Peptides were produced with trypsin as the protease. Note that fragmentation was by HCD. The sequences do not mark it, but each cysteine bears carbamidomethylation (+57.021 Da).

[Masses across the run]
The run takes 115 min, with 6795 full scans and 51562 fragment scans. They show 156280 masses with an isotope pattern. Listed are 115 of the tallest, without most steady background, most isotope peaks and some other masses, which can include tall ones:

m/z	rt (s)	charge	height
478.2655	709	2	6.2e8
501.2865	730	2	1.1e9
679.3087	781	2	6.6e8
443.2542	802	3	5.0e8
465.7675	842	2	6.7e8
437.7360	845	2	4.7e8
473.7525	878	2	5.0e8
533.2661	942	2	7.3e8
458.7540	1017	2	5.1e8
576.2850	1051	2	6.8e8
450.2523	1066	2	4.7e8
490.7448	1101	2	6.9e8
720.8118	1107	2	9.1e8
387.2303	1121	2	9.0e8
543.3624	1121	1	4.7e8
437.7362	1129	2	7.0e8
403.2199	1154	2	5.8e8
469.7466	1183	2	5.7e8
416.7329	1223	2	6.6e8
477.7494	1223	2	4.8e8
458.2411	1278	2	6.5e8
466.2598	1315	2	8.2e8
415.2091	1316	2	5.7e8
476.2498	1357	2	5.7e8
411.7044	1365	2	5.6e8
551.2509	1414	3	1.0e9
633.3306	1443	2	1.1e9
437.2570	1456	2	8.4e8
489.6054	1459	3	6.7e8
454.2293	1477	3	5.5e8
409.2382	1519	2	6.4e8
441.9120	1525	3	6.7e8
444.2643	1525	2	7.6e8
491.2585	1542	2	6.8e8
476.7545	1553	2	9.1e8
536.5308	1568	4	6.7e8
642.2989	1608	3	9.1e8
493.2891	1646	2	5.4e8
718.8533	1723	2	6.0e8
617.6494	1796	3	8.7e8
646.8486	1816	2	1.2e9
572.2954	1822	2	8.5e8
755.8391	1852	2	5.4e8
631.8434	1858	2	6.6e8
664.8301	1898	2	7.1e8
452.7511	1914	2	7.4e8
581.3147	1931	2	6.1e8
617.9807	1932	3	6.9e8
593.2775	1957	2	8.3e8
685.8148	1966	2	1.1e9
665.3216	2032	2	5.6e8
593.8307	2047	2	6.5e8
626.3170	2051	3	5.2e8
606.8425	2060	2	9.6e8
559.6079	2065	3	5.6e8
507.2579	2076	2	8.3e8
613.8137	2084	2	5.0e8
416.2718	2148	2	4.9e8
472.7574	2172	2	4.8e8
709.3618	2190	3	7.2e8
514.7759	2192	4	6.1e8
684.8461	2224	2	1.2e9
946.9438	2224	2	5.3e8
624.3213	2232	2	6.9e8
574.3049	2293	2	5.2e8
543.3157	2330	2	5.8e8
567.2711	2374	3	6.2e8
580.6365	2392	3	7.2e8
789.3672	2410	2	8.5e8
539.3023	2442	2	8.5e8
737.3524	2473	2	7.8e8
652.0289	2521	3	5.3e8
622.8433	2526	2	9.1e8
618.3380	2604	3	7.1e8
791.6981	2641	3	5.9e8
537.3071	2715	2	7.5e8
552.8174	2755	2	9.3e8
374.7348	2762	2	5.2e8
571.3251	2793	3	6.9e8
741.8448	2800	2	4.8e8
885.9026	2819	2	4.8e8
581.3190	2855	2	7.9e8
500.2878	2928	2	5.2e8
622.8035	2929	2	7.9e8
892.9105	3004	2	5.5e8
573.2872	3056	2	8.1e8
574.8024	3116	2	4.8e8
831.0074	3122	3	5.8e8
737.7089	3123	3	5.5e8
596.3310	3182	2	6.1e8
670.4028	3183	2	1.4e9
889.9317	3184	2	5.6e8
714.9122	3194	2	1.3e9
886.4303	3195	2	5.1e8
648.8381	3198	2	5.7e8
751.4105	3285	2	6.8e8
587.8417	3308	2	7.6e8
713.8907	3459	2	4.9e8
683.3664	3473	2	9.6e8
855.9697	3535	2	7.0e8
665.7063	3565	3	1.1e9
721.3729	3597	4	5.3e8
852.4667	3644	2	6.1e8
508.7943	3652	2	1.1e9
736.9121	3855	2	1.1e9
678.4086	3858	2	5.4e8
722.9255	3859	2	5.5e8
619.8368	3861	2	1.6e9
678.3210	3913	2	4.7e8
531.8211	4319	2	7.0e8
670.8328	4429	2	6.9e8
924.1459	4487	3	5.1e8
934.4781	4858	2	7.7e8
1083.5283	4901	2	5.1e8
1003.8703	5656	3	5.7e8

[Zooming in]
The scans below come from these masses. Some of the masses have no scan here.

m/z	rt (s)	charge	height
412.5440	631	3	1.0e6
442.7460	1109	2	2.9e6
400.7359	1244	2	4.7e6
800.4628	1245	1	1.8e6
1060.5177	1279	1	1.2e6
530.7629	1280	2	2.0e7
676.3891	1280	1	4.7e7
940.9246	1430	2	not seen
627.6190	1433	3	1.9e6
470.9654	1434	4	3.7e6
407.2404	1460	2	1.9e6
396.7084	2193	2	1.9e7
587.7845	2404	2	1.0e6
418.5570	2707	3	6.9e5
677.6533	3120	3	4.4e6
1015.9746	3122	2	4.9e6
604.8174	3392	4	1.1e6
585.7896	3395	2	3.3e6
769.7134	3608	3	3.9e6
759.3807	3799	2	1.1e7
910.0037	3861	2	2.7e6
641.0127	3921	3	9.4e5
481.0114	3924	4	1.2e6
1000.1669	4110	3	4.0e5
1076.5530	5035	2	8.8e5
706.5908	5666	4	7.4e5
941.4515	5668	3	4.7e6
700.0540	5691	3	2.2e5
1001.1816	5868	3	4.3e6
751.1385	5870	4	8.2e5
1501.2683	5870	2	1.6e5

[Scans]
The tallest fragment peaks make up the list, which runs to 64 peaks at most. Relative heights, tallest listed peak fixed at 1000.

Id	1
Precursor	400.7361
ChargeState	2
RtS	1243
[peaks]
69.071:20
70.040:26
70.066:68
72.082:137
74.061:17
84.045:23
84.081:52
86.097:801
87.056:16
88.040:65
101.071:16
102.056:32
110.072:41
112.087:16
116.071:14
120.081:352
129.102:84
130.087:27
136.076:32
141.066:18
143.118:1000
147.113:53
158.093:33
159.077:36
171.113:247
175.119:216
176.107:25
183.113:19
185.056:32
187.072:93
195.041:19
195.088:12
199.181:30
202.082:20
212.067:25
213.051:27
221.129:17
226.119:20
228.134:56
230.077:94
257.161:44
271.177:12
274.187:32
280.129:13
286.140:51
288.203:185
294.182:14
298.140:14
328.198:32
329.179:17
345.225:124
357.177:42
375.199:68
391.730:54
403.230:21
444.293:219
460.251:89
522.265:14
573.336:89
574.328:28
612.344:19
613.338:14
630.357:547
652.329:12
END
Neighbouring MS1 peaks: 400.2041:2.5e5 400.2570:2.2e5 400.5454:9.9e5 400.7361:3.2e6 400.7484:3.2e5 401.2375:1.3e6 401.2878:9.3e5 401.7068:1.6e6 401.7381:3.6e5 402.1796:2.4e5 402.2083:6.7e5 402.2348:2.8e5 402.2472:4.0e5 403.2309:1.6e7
Best match: GLGEVAVR
Estimated probability: 0.99
Fragment ions: 175.119 y1, 274.187 y2, 345.225 y3, 444.293 y4, 573.336 y5, 630.357 y6, 171.113 b2, 228.134 b3, 357.177 b4, 158.093 y1-NH3, 257.161 y2-NH3, 328.198 y3-NH3, 612.344 y6-H2O, 143.118 a2, 391.730 parent-H2O^2, 159.077 internal GE-CO, 187.072 internal GE, 286.140 internal GEV, 72.082 immonium V, 84.045 immonium E-H2O, 86.097 immonium L/I, 102.056 immonium E, 112.087 immonium R-NH3

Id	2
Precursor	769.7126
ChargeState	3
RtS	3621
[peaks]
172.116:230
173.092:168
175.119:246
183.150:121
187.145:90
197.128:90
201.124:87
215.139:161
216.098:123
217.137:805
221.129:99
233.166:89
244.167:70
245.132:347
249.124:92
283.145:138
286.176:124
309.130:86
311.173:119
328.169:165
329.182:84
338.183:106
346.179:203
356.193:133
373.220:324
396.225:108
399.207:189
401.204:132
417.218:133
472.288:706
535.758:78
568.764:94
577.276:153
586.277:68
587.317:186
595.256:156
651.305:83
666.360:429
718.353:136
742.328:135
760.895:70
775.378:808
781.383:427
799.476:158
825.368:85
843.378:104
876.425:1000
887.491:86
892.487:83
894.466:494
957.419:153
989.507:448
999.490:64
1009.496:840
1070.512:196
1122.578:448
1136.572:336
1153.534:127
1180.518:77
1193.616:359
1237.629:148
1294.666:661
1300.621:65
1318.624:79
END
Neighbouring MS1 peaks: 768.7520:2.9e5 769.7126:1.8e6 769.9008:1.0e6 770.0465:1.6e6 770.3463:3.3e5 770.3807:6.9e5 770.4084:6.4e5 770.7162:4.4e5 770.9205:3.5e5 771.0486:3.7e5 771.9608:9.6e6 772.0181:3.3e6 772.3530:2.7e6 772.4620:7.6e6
Best match: GNHSAQFTNLTFITGMDVPTR
Estimated probability: 0.99
Fragment ions: 175.119 y1, 373.220 y3, 472.288 y4, 587.317 y5, 718.353 y6, 775.378 y7, 876.425 y8, 989.507 y9, 1136.572 y10, 1237.629 y11, 309.130 b3, 595.256 b6, 742.328 b7, 843.378 b8, 957.419 b9, 1070.512 b10, 535.758 b10^2, 586.277 b11^2, 1318.624 b12, 356.193 y3-NH3, 825.368 b8-H2O, 1153.534 b11-H2O, 577.276 b11-H2O^2, 1300.621 b12-H2O, 651.305 b12-NH3^2, 187.145 internal LT-CO, 197.128 internal VP, 215.139 internal LT, 216.098 internal TN, 221.129 internal FT-CO, 249.124 internal FT, 311.173 internal TNL-H2O, 329.182 internal TNL

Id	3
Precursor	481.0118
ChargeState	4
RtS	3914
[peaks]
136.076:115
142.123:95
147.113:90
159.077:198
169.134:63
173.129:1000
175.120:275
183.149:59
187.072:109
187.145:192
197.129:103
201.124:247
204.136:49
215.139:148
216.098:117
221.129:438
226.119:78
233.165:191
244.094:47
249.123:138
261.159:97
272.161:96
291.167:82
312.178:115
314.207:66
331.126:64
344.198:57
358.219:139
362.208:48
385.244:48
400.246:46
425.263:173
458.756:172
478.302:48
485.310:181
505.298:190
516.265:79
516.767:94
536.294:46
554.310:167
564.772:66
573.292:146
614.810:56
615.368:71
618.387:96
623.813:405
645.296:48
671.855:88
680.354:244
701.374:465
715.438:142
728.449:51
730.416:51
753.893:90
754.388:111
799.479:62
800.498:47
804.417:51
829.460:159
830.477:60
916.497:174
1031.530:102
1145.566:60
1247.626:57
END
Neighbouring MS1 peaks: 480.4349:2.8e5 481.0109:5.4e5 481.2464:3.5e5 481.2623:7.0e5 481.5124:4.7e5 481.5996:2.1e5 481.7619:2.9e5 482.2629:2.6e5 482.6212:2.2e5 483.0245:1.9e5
Best match: SLLTFLTNDSKFELHR
Estimated probability: 0.99
Fragment ions: 175.120 y1, 312.178 y2, 425.263 y3, 554.310 y4, 701.374 y5, 829.460 y6, 916.497 y7, 458.756 y7^2, 1031.530 y8, 516.265 y8^2, 1145.566 y9, 573.292 y9^2, 623.813 y10^2, 680.354 y11^2, 753.893 y12^2, 804.417 y13^2, 201.124 b2, 314.207 b3, 536.294 y4-H2O, 564.772 y9-NH3^2, 614.810 y10-H2O^2, 173.129 a2, 187.145 internal LT-CO, 197.129 internal LT-H2O, 215.139 internal LT, 216.098 internal TN, 221.129 internal TF-CO, 233.165 internal FL-CO, 249.123 internal TF, 261.159 internal FL, 331.126 internal TND, 344.198 internal LTF-H2O, 362.208 internal LTF, 516.767 y8^2 iso1, 754.388 y12^2 iso1

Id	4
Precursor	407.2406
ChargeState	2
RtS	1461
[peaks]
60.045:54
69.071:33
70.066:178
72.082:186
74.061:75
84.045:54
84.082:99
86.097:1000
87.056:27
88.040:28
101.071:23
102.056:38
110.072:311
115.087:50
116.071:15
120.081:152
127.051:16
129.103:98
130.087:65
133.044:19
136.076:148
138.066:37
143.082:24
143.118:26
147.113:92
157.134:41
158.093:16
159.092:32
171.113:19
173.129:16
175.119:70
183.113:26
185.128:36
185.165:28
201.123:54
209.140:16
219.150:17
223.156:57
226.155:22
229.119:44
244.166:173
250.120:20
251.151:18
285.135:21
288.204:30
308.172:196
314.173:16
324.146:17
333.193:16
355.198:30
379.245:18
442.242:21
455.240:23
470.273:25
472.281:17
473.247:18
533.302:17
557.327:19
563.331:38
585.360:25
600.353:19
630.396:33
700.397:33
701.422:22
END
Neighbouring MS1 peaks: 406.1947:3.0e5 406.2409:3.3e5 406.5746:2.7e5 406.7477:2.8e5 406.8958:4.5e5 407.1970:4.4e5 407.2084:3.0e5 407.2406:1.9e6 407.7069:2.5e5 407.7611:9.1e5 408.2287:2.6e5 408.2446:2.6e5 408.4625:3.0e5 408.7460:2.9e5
Best match: IDIVEPK
Estimated probability: 0.98
Fragment ions: 147.113 y1, 244.166 y2, 472.281 y4, 585.360 y5, 229.119 b2, 129.103 y1-H2O, 130.087 y1-NH3, 226.155 y2-H2O, 355.198 y3-H2O, 201.123 a2, 70.066 immonium P, 72.082 immonium V, 84.045 immonium E-H2O, 84.082 immonium K-NH3, 86.097 immonium L/I, 88.040 immonium D, 102.056 immonium E

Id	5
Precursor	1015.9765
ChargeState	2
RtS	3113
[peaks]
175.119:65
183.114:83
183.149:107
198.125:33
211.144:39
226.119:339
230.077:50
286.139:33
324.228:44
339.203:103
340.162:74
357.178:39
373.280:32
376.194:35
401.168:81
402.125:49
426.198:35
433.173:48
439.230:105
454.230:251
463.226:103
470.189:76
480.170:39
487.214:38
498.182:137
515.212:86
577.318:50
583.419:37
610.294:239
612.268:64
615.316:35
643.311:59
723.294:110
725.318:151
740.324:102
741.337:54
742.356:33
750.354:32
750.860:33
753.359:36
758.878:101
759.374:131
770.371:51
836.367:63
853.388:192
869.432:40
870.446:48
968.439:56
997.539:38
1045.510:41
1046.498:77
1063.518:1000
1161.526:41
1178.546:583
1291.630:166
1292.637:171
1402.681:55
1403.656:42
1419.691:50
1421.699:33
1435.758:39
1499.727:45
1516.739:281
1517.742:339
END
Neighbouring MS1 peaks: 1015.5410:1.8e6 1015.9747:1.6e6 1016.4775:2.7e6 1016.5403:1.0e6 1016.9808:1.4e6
Best match: IGDDNPQIDPIQDFSSNR
Estimated probability: 0.99
Fragment ions: 175.119 y1, 376.194 y3, 463.226 y4, 610.294 y5, 725.318 y6, 1063.518 y9, 1291.630 y11, 1419.691 y12, 1516.739 y13, 758.878 y13^2, 286.139 b3, 401.168 b4, 515.212 b5, 612.268 b6, 740.324 b7, 968.439 b9, 1045.510 y9-H2O, 1046.498 y9-NH3, 1402.681 y12-NH3, 1499.727 y13-NH3, 750.354 y13-NH3^2, 498.182 b5-NH3, 723.294 b7-NH3, 836.367 b8-NH3, 1161.526 b11-NH3, 1403.656 b13-H2O, 487.214 a5, 183.149 internal PI-CO, 198.125 internal PQ-CO, 211.144 internal PI, 226.119 internal PQ, 230.077 internal DN, 339.203 internal PQI, 340.162 internal NPQ, 357.178 internal QID, 402.125 internal GDDN, 454.230 internal PQID, 750.860 y13-NH3^2 iso1, 759.374 y13^2 iso1, 1292.637 y11 iso1, 1517.742 y13 iso1

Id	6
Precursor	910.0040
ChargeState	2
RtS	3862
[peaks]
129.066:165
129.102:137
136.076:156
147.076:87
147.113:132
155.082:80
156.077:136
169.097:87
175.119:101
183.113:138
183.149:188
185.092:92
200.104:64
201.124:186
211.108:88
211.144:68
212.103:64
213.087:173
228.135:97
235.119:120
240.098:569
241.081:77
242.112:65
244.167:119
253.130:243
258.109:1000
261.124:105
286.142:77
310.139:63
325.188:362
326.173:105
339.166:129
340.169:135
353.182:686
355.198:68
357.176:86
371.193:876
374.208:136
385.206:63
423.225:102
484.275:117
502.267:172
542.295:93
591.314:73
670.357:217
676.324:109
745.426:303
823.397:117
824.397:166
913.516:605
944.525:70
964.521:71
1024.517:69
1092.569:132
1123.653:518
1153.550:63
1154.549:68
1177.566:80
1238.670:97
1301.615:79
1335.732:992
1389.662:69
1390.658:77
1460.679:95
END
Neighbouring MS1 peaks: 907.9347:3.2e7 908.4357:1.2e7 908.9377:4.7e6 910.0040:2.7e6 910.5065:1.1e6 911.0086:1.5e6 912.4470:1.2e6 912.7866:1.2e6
Best match: EQLLPDPLPAPYLQPK
Estimated probability: 0.99
Fragment ions: 147.113 y1, 244.167 y2, 745.426 y6, 913.516 y8, 1123.653 y10, 1238.670 y11, 1335.732 y12, 258.109 b2, 371.193 b3, 484.275 b4, 129.102 y1-H2O, 355.198 y3-NH3, 240.098 b2-H2O, 241.081 b2-NH3, 353.182 b3-H2O, 169.097 internal PA, 183.149 internal LP-CO, 185.092 internal PD-CO, 211.144 internal LP, 213.087 internal PD, 261.124 internal PY, 310.139 internal PDP, 326.173 internal LPD, 374.208 internal PYL, 423.225 internal LPDP, 502.267 internal PYLQ, 542.295 internal PAPYL, 591.314 internal PDPLPA, 670.357 internal PAPYLQ, 136.076 immonium Y

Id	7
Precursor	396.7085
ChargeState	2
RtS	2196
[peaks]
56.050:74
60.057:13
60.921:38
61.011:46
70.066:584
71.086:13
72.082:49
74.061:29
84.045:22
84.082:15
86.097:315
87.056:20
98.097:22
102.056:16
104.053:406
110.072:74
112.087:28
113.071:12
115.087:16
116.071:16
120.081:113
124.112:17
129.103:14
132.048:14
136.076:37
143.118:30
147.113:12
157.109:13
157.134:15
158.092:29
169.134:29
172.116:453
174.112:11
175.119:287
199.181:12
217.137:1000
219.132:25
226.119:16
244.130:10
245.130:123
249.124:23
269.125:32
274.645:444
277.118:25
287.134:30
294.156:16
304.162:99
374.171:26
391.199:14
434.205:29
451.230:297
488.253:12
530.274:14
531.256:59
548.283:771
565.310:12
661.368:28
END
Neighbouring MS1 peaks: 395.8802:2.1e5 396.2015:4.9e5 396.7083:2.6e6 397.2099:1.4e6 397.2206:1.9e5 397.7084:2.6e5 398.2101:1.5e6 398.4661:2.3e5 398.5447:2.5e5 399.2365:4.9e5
Best match: unidentified

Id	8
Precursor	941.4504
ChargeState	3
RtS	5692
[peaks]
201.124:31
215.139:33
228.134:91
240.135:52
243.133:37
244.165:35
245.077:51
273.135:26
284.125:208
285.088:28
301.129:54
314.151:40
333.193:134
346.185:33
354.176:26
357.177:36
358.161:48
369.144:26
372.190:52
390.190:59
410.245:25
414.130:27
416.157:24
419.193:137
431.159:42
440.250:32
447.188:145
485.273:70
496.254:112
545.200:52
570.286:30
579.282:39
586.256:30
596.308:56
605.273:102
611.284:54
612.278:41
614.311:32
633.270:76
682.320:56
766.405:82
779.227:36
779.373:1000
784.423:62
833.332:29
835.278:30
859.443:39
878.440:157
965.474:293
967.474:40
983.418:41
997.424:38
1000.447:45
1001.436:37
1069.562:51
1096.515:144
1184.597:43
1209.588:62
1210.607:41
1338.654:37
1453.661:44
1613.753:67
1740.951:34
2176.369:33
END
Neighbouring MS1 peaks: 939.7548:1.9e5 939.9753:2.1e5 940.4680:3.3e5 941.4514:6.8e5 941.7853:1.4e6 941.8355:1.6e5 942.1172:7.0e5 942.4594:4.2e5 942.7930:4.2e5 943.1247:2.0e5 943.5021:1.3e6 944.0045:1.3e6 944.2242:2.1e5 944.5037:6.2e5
Best match: GSINLEGLGEVNWDELMSVPADYWK
Estimated probability: 0.99
Fragment ions: 333.193 y2, 496.254 y3, 611.284 y4, 682.320 y5, 779.373 y6, 390.190 y6^2, 878.440 y7, 965.474 y8, 1096.515 y9, 1209.588 y10, 1338.654 y11, 1453.661 y12, 372.190 b4, 485.273 b5, 614.311 b6, 784.423 b8, 1069.562 b11, 1613.753 b15, 240.135 b3-H2O, 354.176 b4-H2O, 596.308 b6-H2O, 766.405 b8-H2O, 201.124 internal SI, 215.139 internal LE-CO, 228.134 internal IN, 243.133 internal LE, 245.077 internal DE, 273.135 internal NW-CO, 284.125 internal PAD, 301.129 internal NW, 357.177 internal NLE, 358.161 internal DEL, 416.157 internal NWD, 431.159 internal WDE, 447.188 internal PADY, 545.200 internal NWDE, 633.270 internal PADYW

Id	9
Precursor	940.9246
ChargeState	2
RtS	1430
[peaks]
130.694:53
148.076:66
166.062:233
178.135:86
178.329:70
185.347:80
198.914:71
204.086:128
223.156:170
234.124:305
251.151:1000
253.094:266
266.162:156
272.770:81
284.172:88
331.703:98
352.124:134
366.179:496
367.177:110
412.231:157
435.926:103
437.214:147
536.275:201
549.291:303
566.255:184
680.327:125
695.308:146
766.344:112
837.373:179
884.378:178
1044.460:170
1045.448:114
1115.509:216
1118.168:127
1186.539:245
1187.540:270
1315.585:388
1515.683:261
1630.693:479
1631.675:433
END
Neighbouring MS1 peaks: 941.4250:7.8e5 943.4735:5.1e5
Best match: LHDAEEAASNYMHGAHK
Estimated probability: 0.99
Fragment ions: 284.172 y2, 412.231 y4, 549.291 y5, 680.327 y6, 1044.460 y9, 1115.509 y10, 1186.539 y11, 1315.585 y12, 1515.683 y14, 1630.693 y15, 884.378 y16^2, 251.151 b2, 366.179 b3, 437.214 b4, 566.255 b5, 695.308 b6, 766.344 b7, 837.373 b8, 266.162 y2-H2O, 223.156 a2, 253.094 internal HD, 1187.540 y11 iso1

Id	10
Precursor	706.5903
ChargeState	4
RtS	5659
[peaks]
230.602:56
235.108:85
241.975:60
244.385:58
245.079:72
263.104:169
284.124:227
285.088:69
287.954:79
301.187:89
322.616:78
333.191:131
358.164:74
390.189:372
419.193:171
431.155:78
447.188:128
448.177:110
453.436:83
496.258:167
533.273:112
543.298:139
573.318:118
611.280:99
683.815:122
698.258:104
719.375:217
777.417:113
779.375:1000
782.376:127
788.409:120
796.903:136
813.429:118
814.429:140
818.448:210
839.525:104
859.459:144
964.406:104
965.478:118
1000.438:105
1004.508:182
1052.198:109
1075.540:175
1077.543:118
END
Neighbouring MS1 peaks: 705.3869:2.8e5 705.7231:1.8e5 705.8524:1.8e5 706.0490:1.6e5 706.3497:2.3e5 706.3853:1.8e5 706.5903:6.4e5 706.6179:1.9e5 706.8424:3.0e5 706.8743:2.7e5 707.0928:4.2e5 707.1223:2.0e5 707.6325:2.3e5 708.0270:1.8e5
Best match: GSINLEGLGEVNWDELMSVPADYWK as its M+1 isotope
Estimated probability: 0.45
Could also be: GSIN[+0.9840]LEGLGEVNWDELMSVPADYWK - 0.05; GSINLEGLGEVN[+0.9840]WDELMSVPADYWK - 0.05
Fragment ions (first sequence): 333.191 y2, 496.258 y3, 611.280 y4, 779.375 y6, 390.189 y6^2, 965.478 y8, 284.124 internal PAD, 358.164 internal DEL, 431.155 internal WDE, 447.188 internal PADY

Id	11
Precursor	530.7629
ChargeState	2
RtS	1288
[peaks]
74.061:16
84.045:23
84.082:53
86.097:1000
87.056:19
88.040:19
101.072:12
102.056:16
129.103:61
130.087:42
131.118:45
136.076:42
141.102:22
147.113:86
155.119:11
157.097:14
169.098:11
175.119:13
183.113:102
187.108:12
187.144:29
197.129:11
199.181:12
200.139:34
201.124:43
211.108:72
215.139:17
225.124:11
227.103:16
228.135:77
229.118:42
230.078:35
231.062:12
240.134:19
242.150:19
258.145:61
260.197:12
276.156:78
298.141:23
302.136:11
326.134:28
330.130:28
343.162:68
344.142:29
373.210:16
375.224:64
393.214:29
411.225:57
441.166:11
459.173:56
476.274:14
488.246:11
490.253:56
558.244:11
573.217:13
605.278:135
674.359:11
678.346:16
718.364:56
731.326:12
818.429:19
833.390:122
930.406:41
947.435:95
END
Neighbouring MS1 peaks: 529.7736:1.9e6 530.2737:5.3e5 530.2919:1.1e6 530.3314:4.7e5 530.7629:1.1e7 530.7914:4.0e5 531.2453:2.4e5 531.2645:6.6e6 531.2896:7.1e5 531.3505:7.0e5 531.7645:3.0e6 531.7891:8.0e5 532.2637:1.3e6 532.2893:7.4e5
Best match: LNDIDDVEK
Estimated probability: 0.99
Fragment ions: 147.113 y1, 276.156 y2, 375.224 y3, 490.253 y4, 605.278 y5, 718.364 y6, 833.390 y7, 947.435 y8, 228.135 b2, 343.162 b3, 129.103 y1-H2O, 130.087 y1-NH3, 258.145 y2-H2O, 930.406 y8-NH3, 211.108 b2-NH3, 326.134 b3-NH3, 200.139 a2, 201.124 internal DI-CO, 229.118 internal DI, 230.078 internal ND, 231.062 internal DD, 330.130 internal DDV, 459.173 internal DIDD, 84.045 immonium E-H2O, 84.082 immonium K-NH3, 86.097 immonium L/I, 87.056 immonium N, 88.040 immonium D, 102.056 immonium E

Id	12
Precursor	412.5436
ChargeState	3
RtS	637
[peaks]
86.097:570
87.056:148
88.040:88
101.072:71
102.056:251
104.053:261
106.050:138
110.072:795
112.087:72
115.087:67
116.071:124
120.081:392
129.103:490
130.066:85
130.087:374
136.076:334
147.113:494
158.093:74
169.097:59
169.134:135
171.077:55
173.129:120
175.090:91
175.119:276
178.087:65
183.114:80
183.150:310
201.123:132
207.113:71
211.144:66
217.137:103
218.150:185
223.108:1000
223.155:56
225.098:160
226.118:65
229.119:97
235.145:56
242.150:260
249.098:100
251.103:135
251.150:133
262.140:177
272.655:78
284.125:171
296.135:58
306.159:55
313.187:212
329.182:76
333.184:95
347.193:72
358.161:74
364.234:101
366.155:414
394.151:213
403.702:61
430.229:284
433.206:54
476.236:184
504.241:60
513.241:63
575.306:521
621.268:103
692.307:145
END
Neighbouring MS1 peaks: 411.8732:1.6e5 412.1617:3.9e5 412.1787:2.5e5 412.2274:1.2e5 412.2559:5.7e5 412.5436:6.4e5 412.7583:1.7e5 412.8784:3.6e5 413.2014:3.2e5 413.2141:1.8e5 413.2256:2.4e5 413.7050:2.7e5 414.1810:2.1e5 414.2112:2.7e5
Best match: PLHSHSFPADK
Estimated probability: 0.45
Fragment ions: 147.113 y1, 262.140 y2, 430.229 y4, 513.241 y9^2, 211.144 b2, 403.702 b7^2, 129.103 y1-H2O, 130.087 y1-NH3, 504.241 y9-H2O^2, 183.150 a2, 284.125 internal PAD, 86.097 immonium L/I, 88.040 immonium D, 110.072 immonium H, 120.081 immonium F

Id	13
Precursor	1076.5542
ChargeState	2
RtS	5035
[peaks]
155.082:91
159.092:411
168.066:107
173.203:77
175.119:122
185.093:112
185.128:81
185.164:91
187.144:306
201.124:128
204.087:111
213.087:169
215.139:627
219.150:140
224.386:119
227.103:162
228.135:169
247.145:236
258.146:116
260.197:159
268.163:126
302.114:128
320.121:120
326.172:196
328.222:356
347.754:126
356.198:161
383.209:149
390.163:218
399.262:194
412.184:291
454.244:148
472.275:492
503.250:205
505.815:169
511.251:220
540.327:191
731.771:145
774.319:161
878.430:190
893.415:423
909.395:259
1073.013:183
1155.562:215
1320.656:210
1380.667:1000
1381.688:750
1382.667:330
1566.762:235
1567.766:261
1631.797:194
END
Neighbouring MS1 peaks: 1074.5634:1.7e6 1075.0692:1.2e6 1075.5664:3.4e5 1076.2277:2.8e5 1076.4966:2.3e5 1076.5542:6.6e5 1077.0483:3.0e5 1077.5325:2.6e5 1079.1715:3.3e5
Best match: TLIAWWPEYLNEYPDIK as its M+1 isotope
Estimated probability: 0.99
Fragment ions: 260.197 y2, 472.275 y4, 878.430 y7, 1380.667 y11, 1566.762 y12, 215.139 b2, 328.222 b3, 399.262 b4, 187.144 a2, 326.172 internal PDI, 390.163 internal PEY, 503.250 internal PEYL, 159.092 immonium W, 1567.766 y12 iso1

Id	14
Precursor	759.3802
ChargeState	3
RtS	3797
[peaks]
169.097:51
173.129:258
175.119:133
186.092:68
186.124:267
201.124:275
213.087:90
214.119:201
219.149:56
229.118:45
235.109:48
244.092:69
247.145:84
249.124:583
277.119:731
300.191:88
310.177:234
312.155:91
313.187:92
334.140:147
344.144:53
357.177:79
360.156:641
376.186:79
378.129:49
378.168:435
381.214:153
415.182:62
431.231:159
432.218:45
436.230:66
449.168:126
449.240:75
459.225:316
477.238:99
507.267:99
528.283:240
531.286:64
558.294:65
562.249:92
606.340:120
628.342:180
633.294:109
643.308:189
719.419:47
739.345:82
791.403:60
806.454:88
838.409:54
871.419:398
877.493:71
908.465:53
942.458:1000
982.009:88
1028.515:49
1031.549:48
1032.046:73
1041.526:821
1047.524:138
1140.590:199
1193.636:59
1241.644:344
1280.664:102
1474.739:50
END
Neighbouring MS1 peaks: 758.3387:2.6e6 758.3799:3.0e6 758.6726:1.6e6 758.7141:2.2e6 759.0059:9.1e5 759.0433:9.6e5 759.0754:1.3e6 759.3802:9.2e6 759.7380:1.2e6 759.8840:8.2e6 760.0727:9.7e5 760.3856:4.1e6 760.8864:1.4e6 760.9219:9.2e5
Best match: GAEGSLGGKFETVVALDDFAYK as its M+2 isotope
Estimated probability: 0.90
Fragment ions: 310.177 y2, 381.214 y3, 528.283 y4, 643.308 y5, 871.419 y7, 942.458 y8, 1041.526 y9, 1140.590 y10, 1241.644 y11, 300.191 internal TVV, 334.140 internal DFA, 344.144 internal LDD, 360.156 internal FET-H2O, 378.129 internal DDF, 378.168 internal FET, 415.182 internal ALDD, 449.168 internal DDFA, 477.238 internal FETV

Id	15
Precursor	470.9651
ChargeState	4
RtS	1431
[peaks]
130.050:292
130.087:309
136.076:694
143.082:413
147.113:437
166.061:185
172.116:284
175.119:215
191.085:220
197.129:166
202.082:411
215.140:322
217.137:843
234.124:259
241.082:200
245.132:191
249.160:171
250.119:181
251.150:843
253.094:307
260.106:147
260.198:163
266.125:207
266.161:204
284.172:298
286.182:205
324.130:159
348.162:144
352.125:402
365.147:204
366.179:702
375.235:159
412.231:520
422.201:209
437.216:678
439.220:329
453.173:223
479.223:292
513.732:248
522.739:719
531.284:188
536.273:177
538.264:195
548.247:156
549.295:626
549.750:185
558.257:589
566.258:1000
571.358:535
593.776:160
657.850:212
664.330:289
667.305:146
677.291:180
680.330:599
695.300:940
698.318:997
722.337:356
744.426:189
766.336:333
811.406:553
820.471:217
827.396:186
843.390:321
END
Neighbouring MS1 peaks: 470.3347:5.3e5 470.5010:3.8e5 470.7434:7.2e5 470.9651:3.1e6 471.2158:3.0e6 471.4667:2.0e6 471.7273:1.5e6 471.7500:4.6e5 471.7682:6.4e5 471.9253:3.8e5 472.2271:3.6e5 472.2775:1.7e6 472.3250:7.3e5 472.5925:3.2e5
The same neutral mass as scan 9, in a different charge state and at about the same time. Recurring here: scan 9's b4, b5, b6, b7, y2, y4, y5 and y6.
Best match: LHDAEEAASNYMHGAHK
Estimated probability: 0.99
Fragment ions: 147.113 y1, 284.172 y2, 412.231 y4, 549.295 y5, 680.330 y6, 843.390 y7, 422.201 y7^2, 479.223 y8^2, 522.739 y9^2, 558.257 y10^2, 593.776 y11^2, 251.150 b2, 366.179 b3, 437.216 b4, 566.258 b5, 695.300 b6, 766.336 b7, 130.087 y1-NH3, 266.161 y2-H2O, 513.732 y9-H2O^2, 549.750 y10-NH3^2, 548.247 b5-H2O, 677.291 b6-H2O, 538.264 a5, 667.305 a6, 143.082 internal AA, 202.082 internal SN, 253.094 internal HD, 266.125 internal HGA, 324.130 internal HDA, 365.147 internal SNY, 453.173 internal HDAE, 136.076 immonium Y

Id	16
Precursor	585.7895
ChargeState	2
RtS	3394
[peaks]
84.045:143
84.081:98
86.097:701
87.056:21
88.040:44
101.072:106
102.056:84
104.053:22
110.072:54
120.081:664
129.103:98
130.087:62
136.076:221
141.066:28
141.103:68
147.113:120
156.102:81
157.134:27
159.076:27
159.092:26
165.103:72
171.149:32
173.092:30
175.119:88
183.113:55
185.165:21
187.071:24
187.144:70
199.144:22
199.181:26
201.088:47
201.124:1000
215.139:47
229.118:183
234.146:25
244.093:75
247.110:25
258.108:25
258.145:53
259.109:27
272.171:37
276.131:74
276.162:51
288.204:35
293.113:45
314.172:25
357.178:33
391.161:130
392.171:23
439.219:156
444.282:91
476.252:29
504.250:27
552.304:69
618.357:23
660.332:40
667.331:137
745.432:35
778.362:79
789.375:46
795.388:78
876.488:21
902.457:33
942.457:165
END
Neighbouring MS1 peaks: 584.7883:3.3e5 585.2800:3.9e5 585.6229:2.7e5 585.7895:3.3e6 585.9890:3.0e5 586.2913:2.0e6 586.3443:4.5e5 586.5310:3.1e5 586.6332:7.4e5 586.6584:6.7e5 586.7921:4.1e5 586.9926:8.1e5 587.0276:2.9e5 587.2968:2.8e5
Best match: DIFQDIYEK
Estimated probability: 0.99
Fragment ions: 147.113 y1, 439.219 y3, 552.304 y4, 667.331 y5, 795.388 y6, 942.457 y7, 229.118 b2, 504.250 b4, 129.103 y1-H2O, 130.087 y1-NH3, 258.145 y2-H2O, 778.362 y6-NH3, 88.040 a1, 201.124 a2, 476.252 a4, 244.093 internal QD, 293.113 internal YE, 357.178 internal QDI, 391.161 internal FQD, 84.045 immonium E-H2O, 84.081 immonium K-NH3, 86.097 immonium L/I, 101.072 immonium Q, 102.056 immonium E, 120.081 immonium F, 136.076 immonium Y

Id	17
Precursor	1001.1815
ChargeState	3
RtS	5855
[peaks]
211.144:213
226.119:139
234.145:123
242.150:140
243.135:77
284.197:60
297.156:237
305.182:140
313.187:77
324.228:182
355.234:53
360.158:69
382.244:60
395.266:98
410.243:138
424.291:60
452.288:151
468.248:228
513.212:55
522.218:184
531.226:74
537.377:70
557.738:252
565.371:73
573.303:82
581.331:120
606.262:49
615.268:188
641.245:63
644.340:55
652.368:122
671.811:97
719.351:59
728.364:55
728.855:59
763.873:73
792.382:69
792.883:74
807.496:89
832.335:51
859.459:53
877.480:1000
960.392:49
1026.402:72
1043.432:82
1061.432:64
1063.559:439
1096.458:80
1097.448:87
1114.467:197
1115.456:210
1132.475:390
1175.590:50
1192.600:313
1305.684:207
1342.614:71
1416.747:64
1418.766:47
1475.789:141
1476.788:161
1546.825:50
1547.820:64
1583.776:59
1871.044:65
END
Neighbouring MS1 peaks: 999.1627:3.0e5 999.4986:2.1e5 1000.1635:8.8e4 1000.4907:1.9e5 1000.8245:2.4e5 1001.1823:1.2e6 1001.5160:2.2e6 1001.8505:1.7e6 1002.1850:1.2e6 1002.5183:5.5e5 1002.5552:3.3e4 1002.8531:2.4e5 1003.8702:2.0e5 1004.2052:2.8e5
Best match: QAIDDDSSQTAPILAGLLEWPQALYASK
Estimated probability: 0.99
Fragment ions: 234.145 y2, 305.182 y3, 468.248 y4, 581.331 y5, 652.368 y6, 877.480 y8, 1063.559 y9, 1192.600 y10, 1305.684 y11, 1418.766 y12, 1475.789 y13, 1546.825 y14, 313.187 b3, 832.335 b8, 960.392 b9, 1061.432 b10, 1132.475 b11, 1342.614 b13, 644.340 y11-H2O^2, 641.245 b6-NH3, 1043.432 b10-H2O, 1114.467 b11-H2O, 1115.456 b11-NH3, 211.144 internal PI, 226.119 internal PQ, 242.150 internal LAG, 243.135 internal LE, 284.197 internal GLL, 297.156 internal PQA, 324.228 internal PIL, 355.234 internal ILAG, 395.266 internal APIL, 410.243 internal PQAL, 452.288 internal PILAG, 565.371 internal PILAGL, 573.303 internal PQALY, 1476.788 y13 iso1, 1547.820 y14 iso1

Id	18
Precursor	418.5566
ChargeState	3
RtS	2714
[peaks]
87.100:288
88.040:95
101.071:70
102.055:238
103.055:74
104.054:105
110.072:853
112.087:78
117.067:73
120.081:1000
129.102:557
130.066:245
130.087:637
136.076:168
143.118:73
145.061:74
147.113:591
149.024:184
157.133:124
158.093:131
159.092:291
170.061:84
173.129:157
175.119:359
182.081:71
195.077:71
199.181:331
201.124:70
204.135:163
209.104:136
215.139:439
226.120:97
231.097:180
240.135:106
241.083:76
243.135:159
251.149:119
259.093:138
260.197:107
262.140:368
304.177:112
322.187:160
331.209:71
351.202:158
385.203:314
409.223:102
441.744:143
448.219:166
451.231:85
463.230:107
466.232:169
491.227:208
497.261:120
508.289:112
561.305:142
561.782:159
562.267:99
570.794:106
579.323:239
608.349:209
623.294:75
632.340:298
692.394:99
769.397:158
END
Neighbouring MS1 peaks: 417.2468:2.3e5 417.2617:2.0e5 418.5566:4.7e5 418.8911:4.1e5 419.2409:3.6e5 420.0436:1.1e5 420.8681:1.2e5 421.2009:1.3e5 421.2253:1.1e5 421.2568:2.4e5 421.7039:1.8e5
Best match: LEELHALWDK
Estimated probability: 0.99
Fragment ions: 147.113 y1, 262.140 y2, 448.219 y3, 561.305 y4, 632.340 y5, 769.397 y6, 385.203 y6^2, 441.744 y7^2, 243.135 b2, 129.102 y1-H2O, 130.087 y1-NH3, 497.261 y8-H2O^2, 561.782 y9-H2O^2, 215.139 a2, 322.187 internal LHA, 451.231 internal ELHA, 88.040 immonium D, 102.055 immonium E, 110.072 immonium H, 159.092 immonium W

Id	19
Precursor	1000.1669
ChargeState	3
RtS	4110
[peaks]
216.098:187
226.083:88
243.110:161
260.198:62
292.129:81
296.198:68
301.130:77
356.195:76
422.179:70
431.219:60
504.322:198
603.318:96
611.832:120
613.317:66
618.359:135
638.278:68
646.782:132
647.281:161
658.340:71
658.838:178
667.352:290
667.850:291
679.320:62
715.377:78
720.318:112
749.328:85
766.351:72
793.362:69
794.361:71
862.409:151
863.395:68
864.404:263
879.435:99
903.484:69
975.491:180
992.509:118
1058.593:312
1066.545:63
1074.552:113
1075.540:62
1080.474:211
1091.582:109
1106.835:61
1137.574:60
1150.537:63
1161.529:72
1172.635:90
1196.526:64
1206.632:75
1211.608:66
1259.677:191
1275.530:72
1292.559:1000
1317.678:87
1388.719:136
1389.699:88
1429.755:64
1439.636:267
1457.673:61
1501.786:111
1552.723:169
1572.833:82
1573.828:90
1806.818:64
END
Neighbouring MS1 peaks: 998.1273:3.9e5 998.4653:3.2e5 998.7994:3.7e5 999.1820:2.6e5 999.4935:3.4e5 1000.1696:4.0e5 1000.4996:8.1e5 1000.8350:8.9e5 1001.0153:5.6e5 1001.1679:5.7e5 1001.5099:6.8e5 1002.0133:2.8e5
Best match: QGIDTHNIIVNQLLFPDTDANGTVSCR
Estimated probability: 0.99
Fragment ions: 422.179 y3, 679.320 y6, 793.362 y7, 864.404 y8, 1080.474 y10, 1292.559 y12, 646.782 y12^2, 1439.636 y13, 720.318 y13^2, 1552.723 y14, 766.351 b7, 879.435 b8, 992.509 b9, 1091.582 b10, 603.318 b11^2, 667.352 b12^2, 1275.530 y12-NH3, 638.278 y12-NH3^2, 749.328 b7-NH3, 862.409 b8-NH3, 431.219 b8-H2O^2, 975.491 b9-NH3, 1074.552 b10-NH3, 658.340 b12-H2O^2, 658.838 b12-NH3^2, 1429.755 b13-NH3, 715.377 b13-NH3^2, 243.110 internal NQ, 356.195 internal NQL, 647.281 y12^2 iso1, 667.850 b12^2 iso1, 794.361 y7 iso1

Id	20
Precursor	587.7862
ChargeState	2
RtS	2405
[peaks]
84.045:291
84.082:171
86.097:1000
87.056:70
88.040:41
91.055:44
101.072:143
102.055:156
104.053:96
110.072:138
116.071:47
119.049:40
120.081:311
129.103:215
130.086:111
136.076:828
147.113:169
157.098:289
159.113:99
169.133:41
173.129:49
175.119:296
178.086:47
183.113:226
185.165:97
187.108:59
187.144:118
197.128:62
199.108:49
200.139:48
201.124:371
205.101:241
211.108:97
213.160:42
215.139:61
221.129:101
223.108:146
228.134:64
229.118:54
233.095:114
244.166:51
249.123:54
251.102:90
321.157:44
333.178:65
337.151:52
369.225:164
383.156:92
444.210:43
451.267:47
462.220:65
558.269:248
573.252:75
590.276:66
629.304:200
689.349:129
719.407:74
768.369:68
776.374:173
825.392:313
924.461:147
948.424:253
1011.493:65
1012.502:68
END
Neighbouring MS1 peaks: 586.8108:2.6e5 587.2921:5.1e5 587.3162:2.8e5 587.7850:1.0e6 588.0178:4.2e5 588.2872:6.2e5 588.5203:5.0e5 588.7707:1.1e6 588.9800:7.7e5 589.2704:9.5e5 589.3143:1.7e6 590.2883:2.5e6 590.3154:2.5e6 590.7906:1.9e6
Best match: YSVGGMEYIR
Estimated probability: 0.99
Fragment ions: 175.119 y1, 451.267 y3, 768.369 y6, 825.392 y7, 924.461 y8, 1011.493 y9, 251.102 b2, 233.095 b2-H2O, 223.108 a2, 84.045 immonium E-H2O, 86.097 immonium L/I, 102.055 immonium E, 104.053 immonium M, 136.076 immonium Y, 1012.502 y9 iso1

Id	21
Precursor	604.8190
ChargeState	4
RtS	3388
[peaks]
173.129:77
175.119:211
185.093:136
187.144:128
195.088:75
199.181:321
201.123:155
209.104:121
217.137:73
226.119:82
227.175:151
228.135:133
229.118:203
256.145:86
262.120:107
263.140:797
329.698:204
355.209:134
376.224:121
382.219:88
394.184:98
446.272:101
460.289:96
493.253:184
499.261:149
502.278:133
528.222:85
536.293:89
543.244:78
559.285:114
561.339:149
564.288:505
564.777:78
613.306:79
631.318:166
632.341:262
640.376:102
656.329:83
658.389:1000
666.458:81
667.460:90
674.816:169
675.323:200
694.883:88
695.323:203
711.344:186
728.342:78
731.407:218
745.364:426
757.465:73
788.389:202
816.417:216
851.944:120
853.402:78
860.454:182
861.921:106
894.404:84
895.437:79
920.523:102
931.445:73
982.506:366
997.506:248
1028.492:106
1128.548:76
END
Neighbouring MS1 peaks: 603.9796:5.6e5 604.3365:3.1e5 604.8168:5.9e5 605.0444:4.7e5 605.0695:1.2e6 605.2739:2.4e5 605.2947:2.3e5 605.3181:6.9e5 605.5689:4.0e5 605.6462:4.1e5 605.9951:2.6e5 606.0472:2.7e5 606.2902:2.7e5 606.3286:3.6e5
Best match: SPQTEIILLHAGQPWNEFHAK
Estimated probability: 0.99
Fragment ions: 355.209 y3, 502.278 y4, 631.318 y5, 745.364 y6, 931.445 y7, 1028.492 y8, 711.344 y12^2, 185.093 b2, 543.244 b5, 656.329 b6, 694.883 b13^2, 201.123 y2-NH3, 613.306 y5-H2O, 728.342 y6-NH3

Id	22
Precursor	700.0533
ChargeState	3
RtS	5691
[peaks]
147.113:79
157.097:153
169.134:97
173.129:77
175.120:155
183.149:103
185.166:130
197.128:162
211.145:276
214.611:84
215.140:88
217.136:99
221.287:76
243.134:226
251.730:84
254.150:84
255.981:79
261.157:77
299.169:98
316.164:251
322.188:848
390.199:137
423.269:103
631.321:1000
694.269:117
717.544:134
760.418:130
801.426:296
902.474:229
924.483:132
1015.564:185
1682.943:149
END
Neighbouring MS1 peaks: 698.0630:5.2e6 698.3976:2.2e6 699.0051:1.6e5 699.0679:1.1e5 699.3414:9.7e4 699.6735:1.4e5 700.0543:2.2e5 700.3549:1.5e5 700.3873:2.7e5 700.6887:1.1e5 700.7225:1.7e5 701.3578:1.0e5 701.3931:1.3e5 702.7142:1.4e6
Best match: GVLEFPVPLMLTGIPPDFR
Estimated probability: 0.90
Fragment ions: 175.120 y1, 322.188 y2, 631.321 y5, 316.164 y5^2, 801.426 y7, 902.474 y8, 1015.564 y9, 157.097 b2, 169.134 internal PV-CO, 183.149 internal PL-CO, 197.128 internal PV, 211.145 internal PL, 215.140 internal LT, 243.134 internal LE

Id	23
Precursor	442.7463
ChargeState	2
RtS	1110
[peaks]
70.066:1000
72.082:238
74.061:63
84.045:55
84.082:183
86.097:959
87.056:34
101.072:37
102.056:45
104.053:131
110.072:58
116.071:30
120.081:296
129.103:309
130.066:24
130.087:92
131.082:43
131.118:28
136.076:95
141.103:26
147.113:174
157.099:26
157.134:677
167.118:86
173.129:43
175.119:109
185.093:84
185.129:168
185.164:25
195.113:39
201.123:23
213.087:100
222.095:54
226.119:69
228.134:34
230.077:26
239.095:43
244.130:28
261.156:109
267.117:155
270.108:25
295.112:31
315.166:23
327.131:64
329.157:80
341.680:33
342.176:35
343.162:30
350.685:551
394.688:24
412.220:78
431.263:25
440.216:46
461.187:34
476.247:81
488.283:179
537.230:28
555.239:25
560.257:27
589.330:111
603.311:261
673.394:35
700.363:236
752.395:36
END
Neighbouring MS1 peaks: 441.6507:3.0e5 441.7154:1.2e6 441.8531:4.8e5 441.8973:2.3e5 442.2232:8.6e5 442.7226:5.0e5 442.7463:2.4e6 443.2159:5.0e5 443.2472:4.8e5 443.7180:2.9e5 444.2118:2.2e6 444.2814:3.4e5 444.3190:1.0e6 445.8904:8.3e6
Best match: ALPDGGLNK
Estimated probability: 0.99
Fragment ions: 147.113 y1, 261.156 y2, 431.263 y4, 488.283 y5, 603.311 y6, 700.363 y7, 350.685 y7^2, 185.129 b2, 129.103 y1-H2O, 130.087 y1-NH3, 244.130 y2-NH3, 341.680 y7-H2O^2, 167.118 b2-H2O, 157.134 a2, 185.093 internal PD-CO, 213.087 internal PD, 228.134 internal LN, 230.077 internal DGG, 270.108 internal PDG, 327.131 internal PDGG, 342.176 internal GGLN, 343.162 internal DGGL, 440.216 internal PDGGL, 70.066 immonium P, 84.082 immonium K-NH3, 86.097 immonium L/I, 87.056 immonium N

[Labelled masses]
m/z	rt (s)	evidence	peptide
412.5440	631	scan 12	PLHSHSFPADK (only a guess)
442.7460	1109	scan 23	ALPDGGLNK
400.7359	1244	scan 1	GLGEVAVR
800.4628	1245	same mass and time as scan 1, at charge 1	GLGEVAVR
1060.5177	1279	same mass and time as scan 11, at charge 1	LNDIDDVEK
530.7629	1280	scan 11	LNDIDDVEK
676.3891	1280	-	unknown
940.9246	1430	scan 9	LHDAEEAASNYMHGAHK
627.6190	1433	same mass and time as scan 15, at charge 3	LHDAEEAASNYMHGAHK
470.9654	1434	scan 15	LHDAEEAASNYMHGAHK
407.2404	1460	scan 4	IDIVEPK
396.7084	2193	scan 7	unknown
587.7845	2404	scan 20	YSVGGMEYIR
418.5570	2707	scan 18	LEELHALWDK
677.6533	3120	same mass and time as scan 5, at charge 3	IGDDNPQIDPIQDFSSNR
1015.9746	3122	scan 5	IGDDNPQIDPIQDFSSNR
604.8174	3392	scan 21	SPQTEIILLHAGQPWNEFHAK
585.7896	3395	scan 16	DIFQDIYEK
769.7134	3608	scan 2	GNHSAQFTNLTFITGMDVPTR
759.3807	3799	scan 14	GAEGSLGGKFETVVALDDFAYK as its M+2 isotope
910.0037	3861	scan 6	EQLLPDPLPAPYLQPK
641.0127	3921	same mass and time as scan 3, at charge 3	SLLTFLTNDSKFELHR
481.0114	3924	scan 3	SLLTFLTNDSKFELHR
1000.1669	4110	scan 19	QGIDTHNIIVNQLLFPDTDANGTVSCR
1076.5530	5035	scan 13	TLIAWWPEYLNEYPDIK as its M+1 isotope
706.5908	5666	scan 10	GSINLEGLGEVNWDELMSVPADYWK as its M+1 isotope (only a guess)
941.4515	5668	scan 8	GSINLEGLGEVNWDELMSVPADYWK
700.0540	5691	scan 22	GVLEFPVPLMLTGIPPDFR
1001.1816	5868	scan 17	QAIDDDSSQTAPILAGLLEWPQALYASK
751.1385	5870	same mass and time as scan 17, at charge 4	QAIDDDSSQTAPILAGLLEWPQALYASK
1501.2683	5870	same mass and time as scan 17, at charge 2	QAIDDDSSQTAPILAGLLEWPQALYASK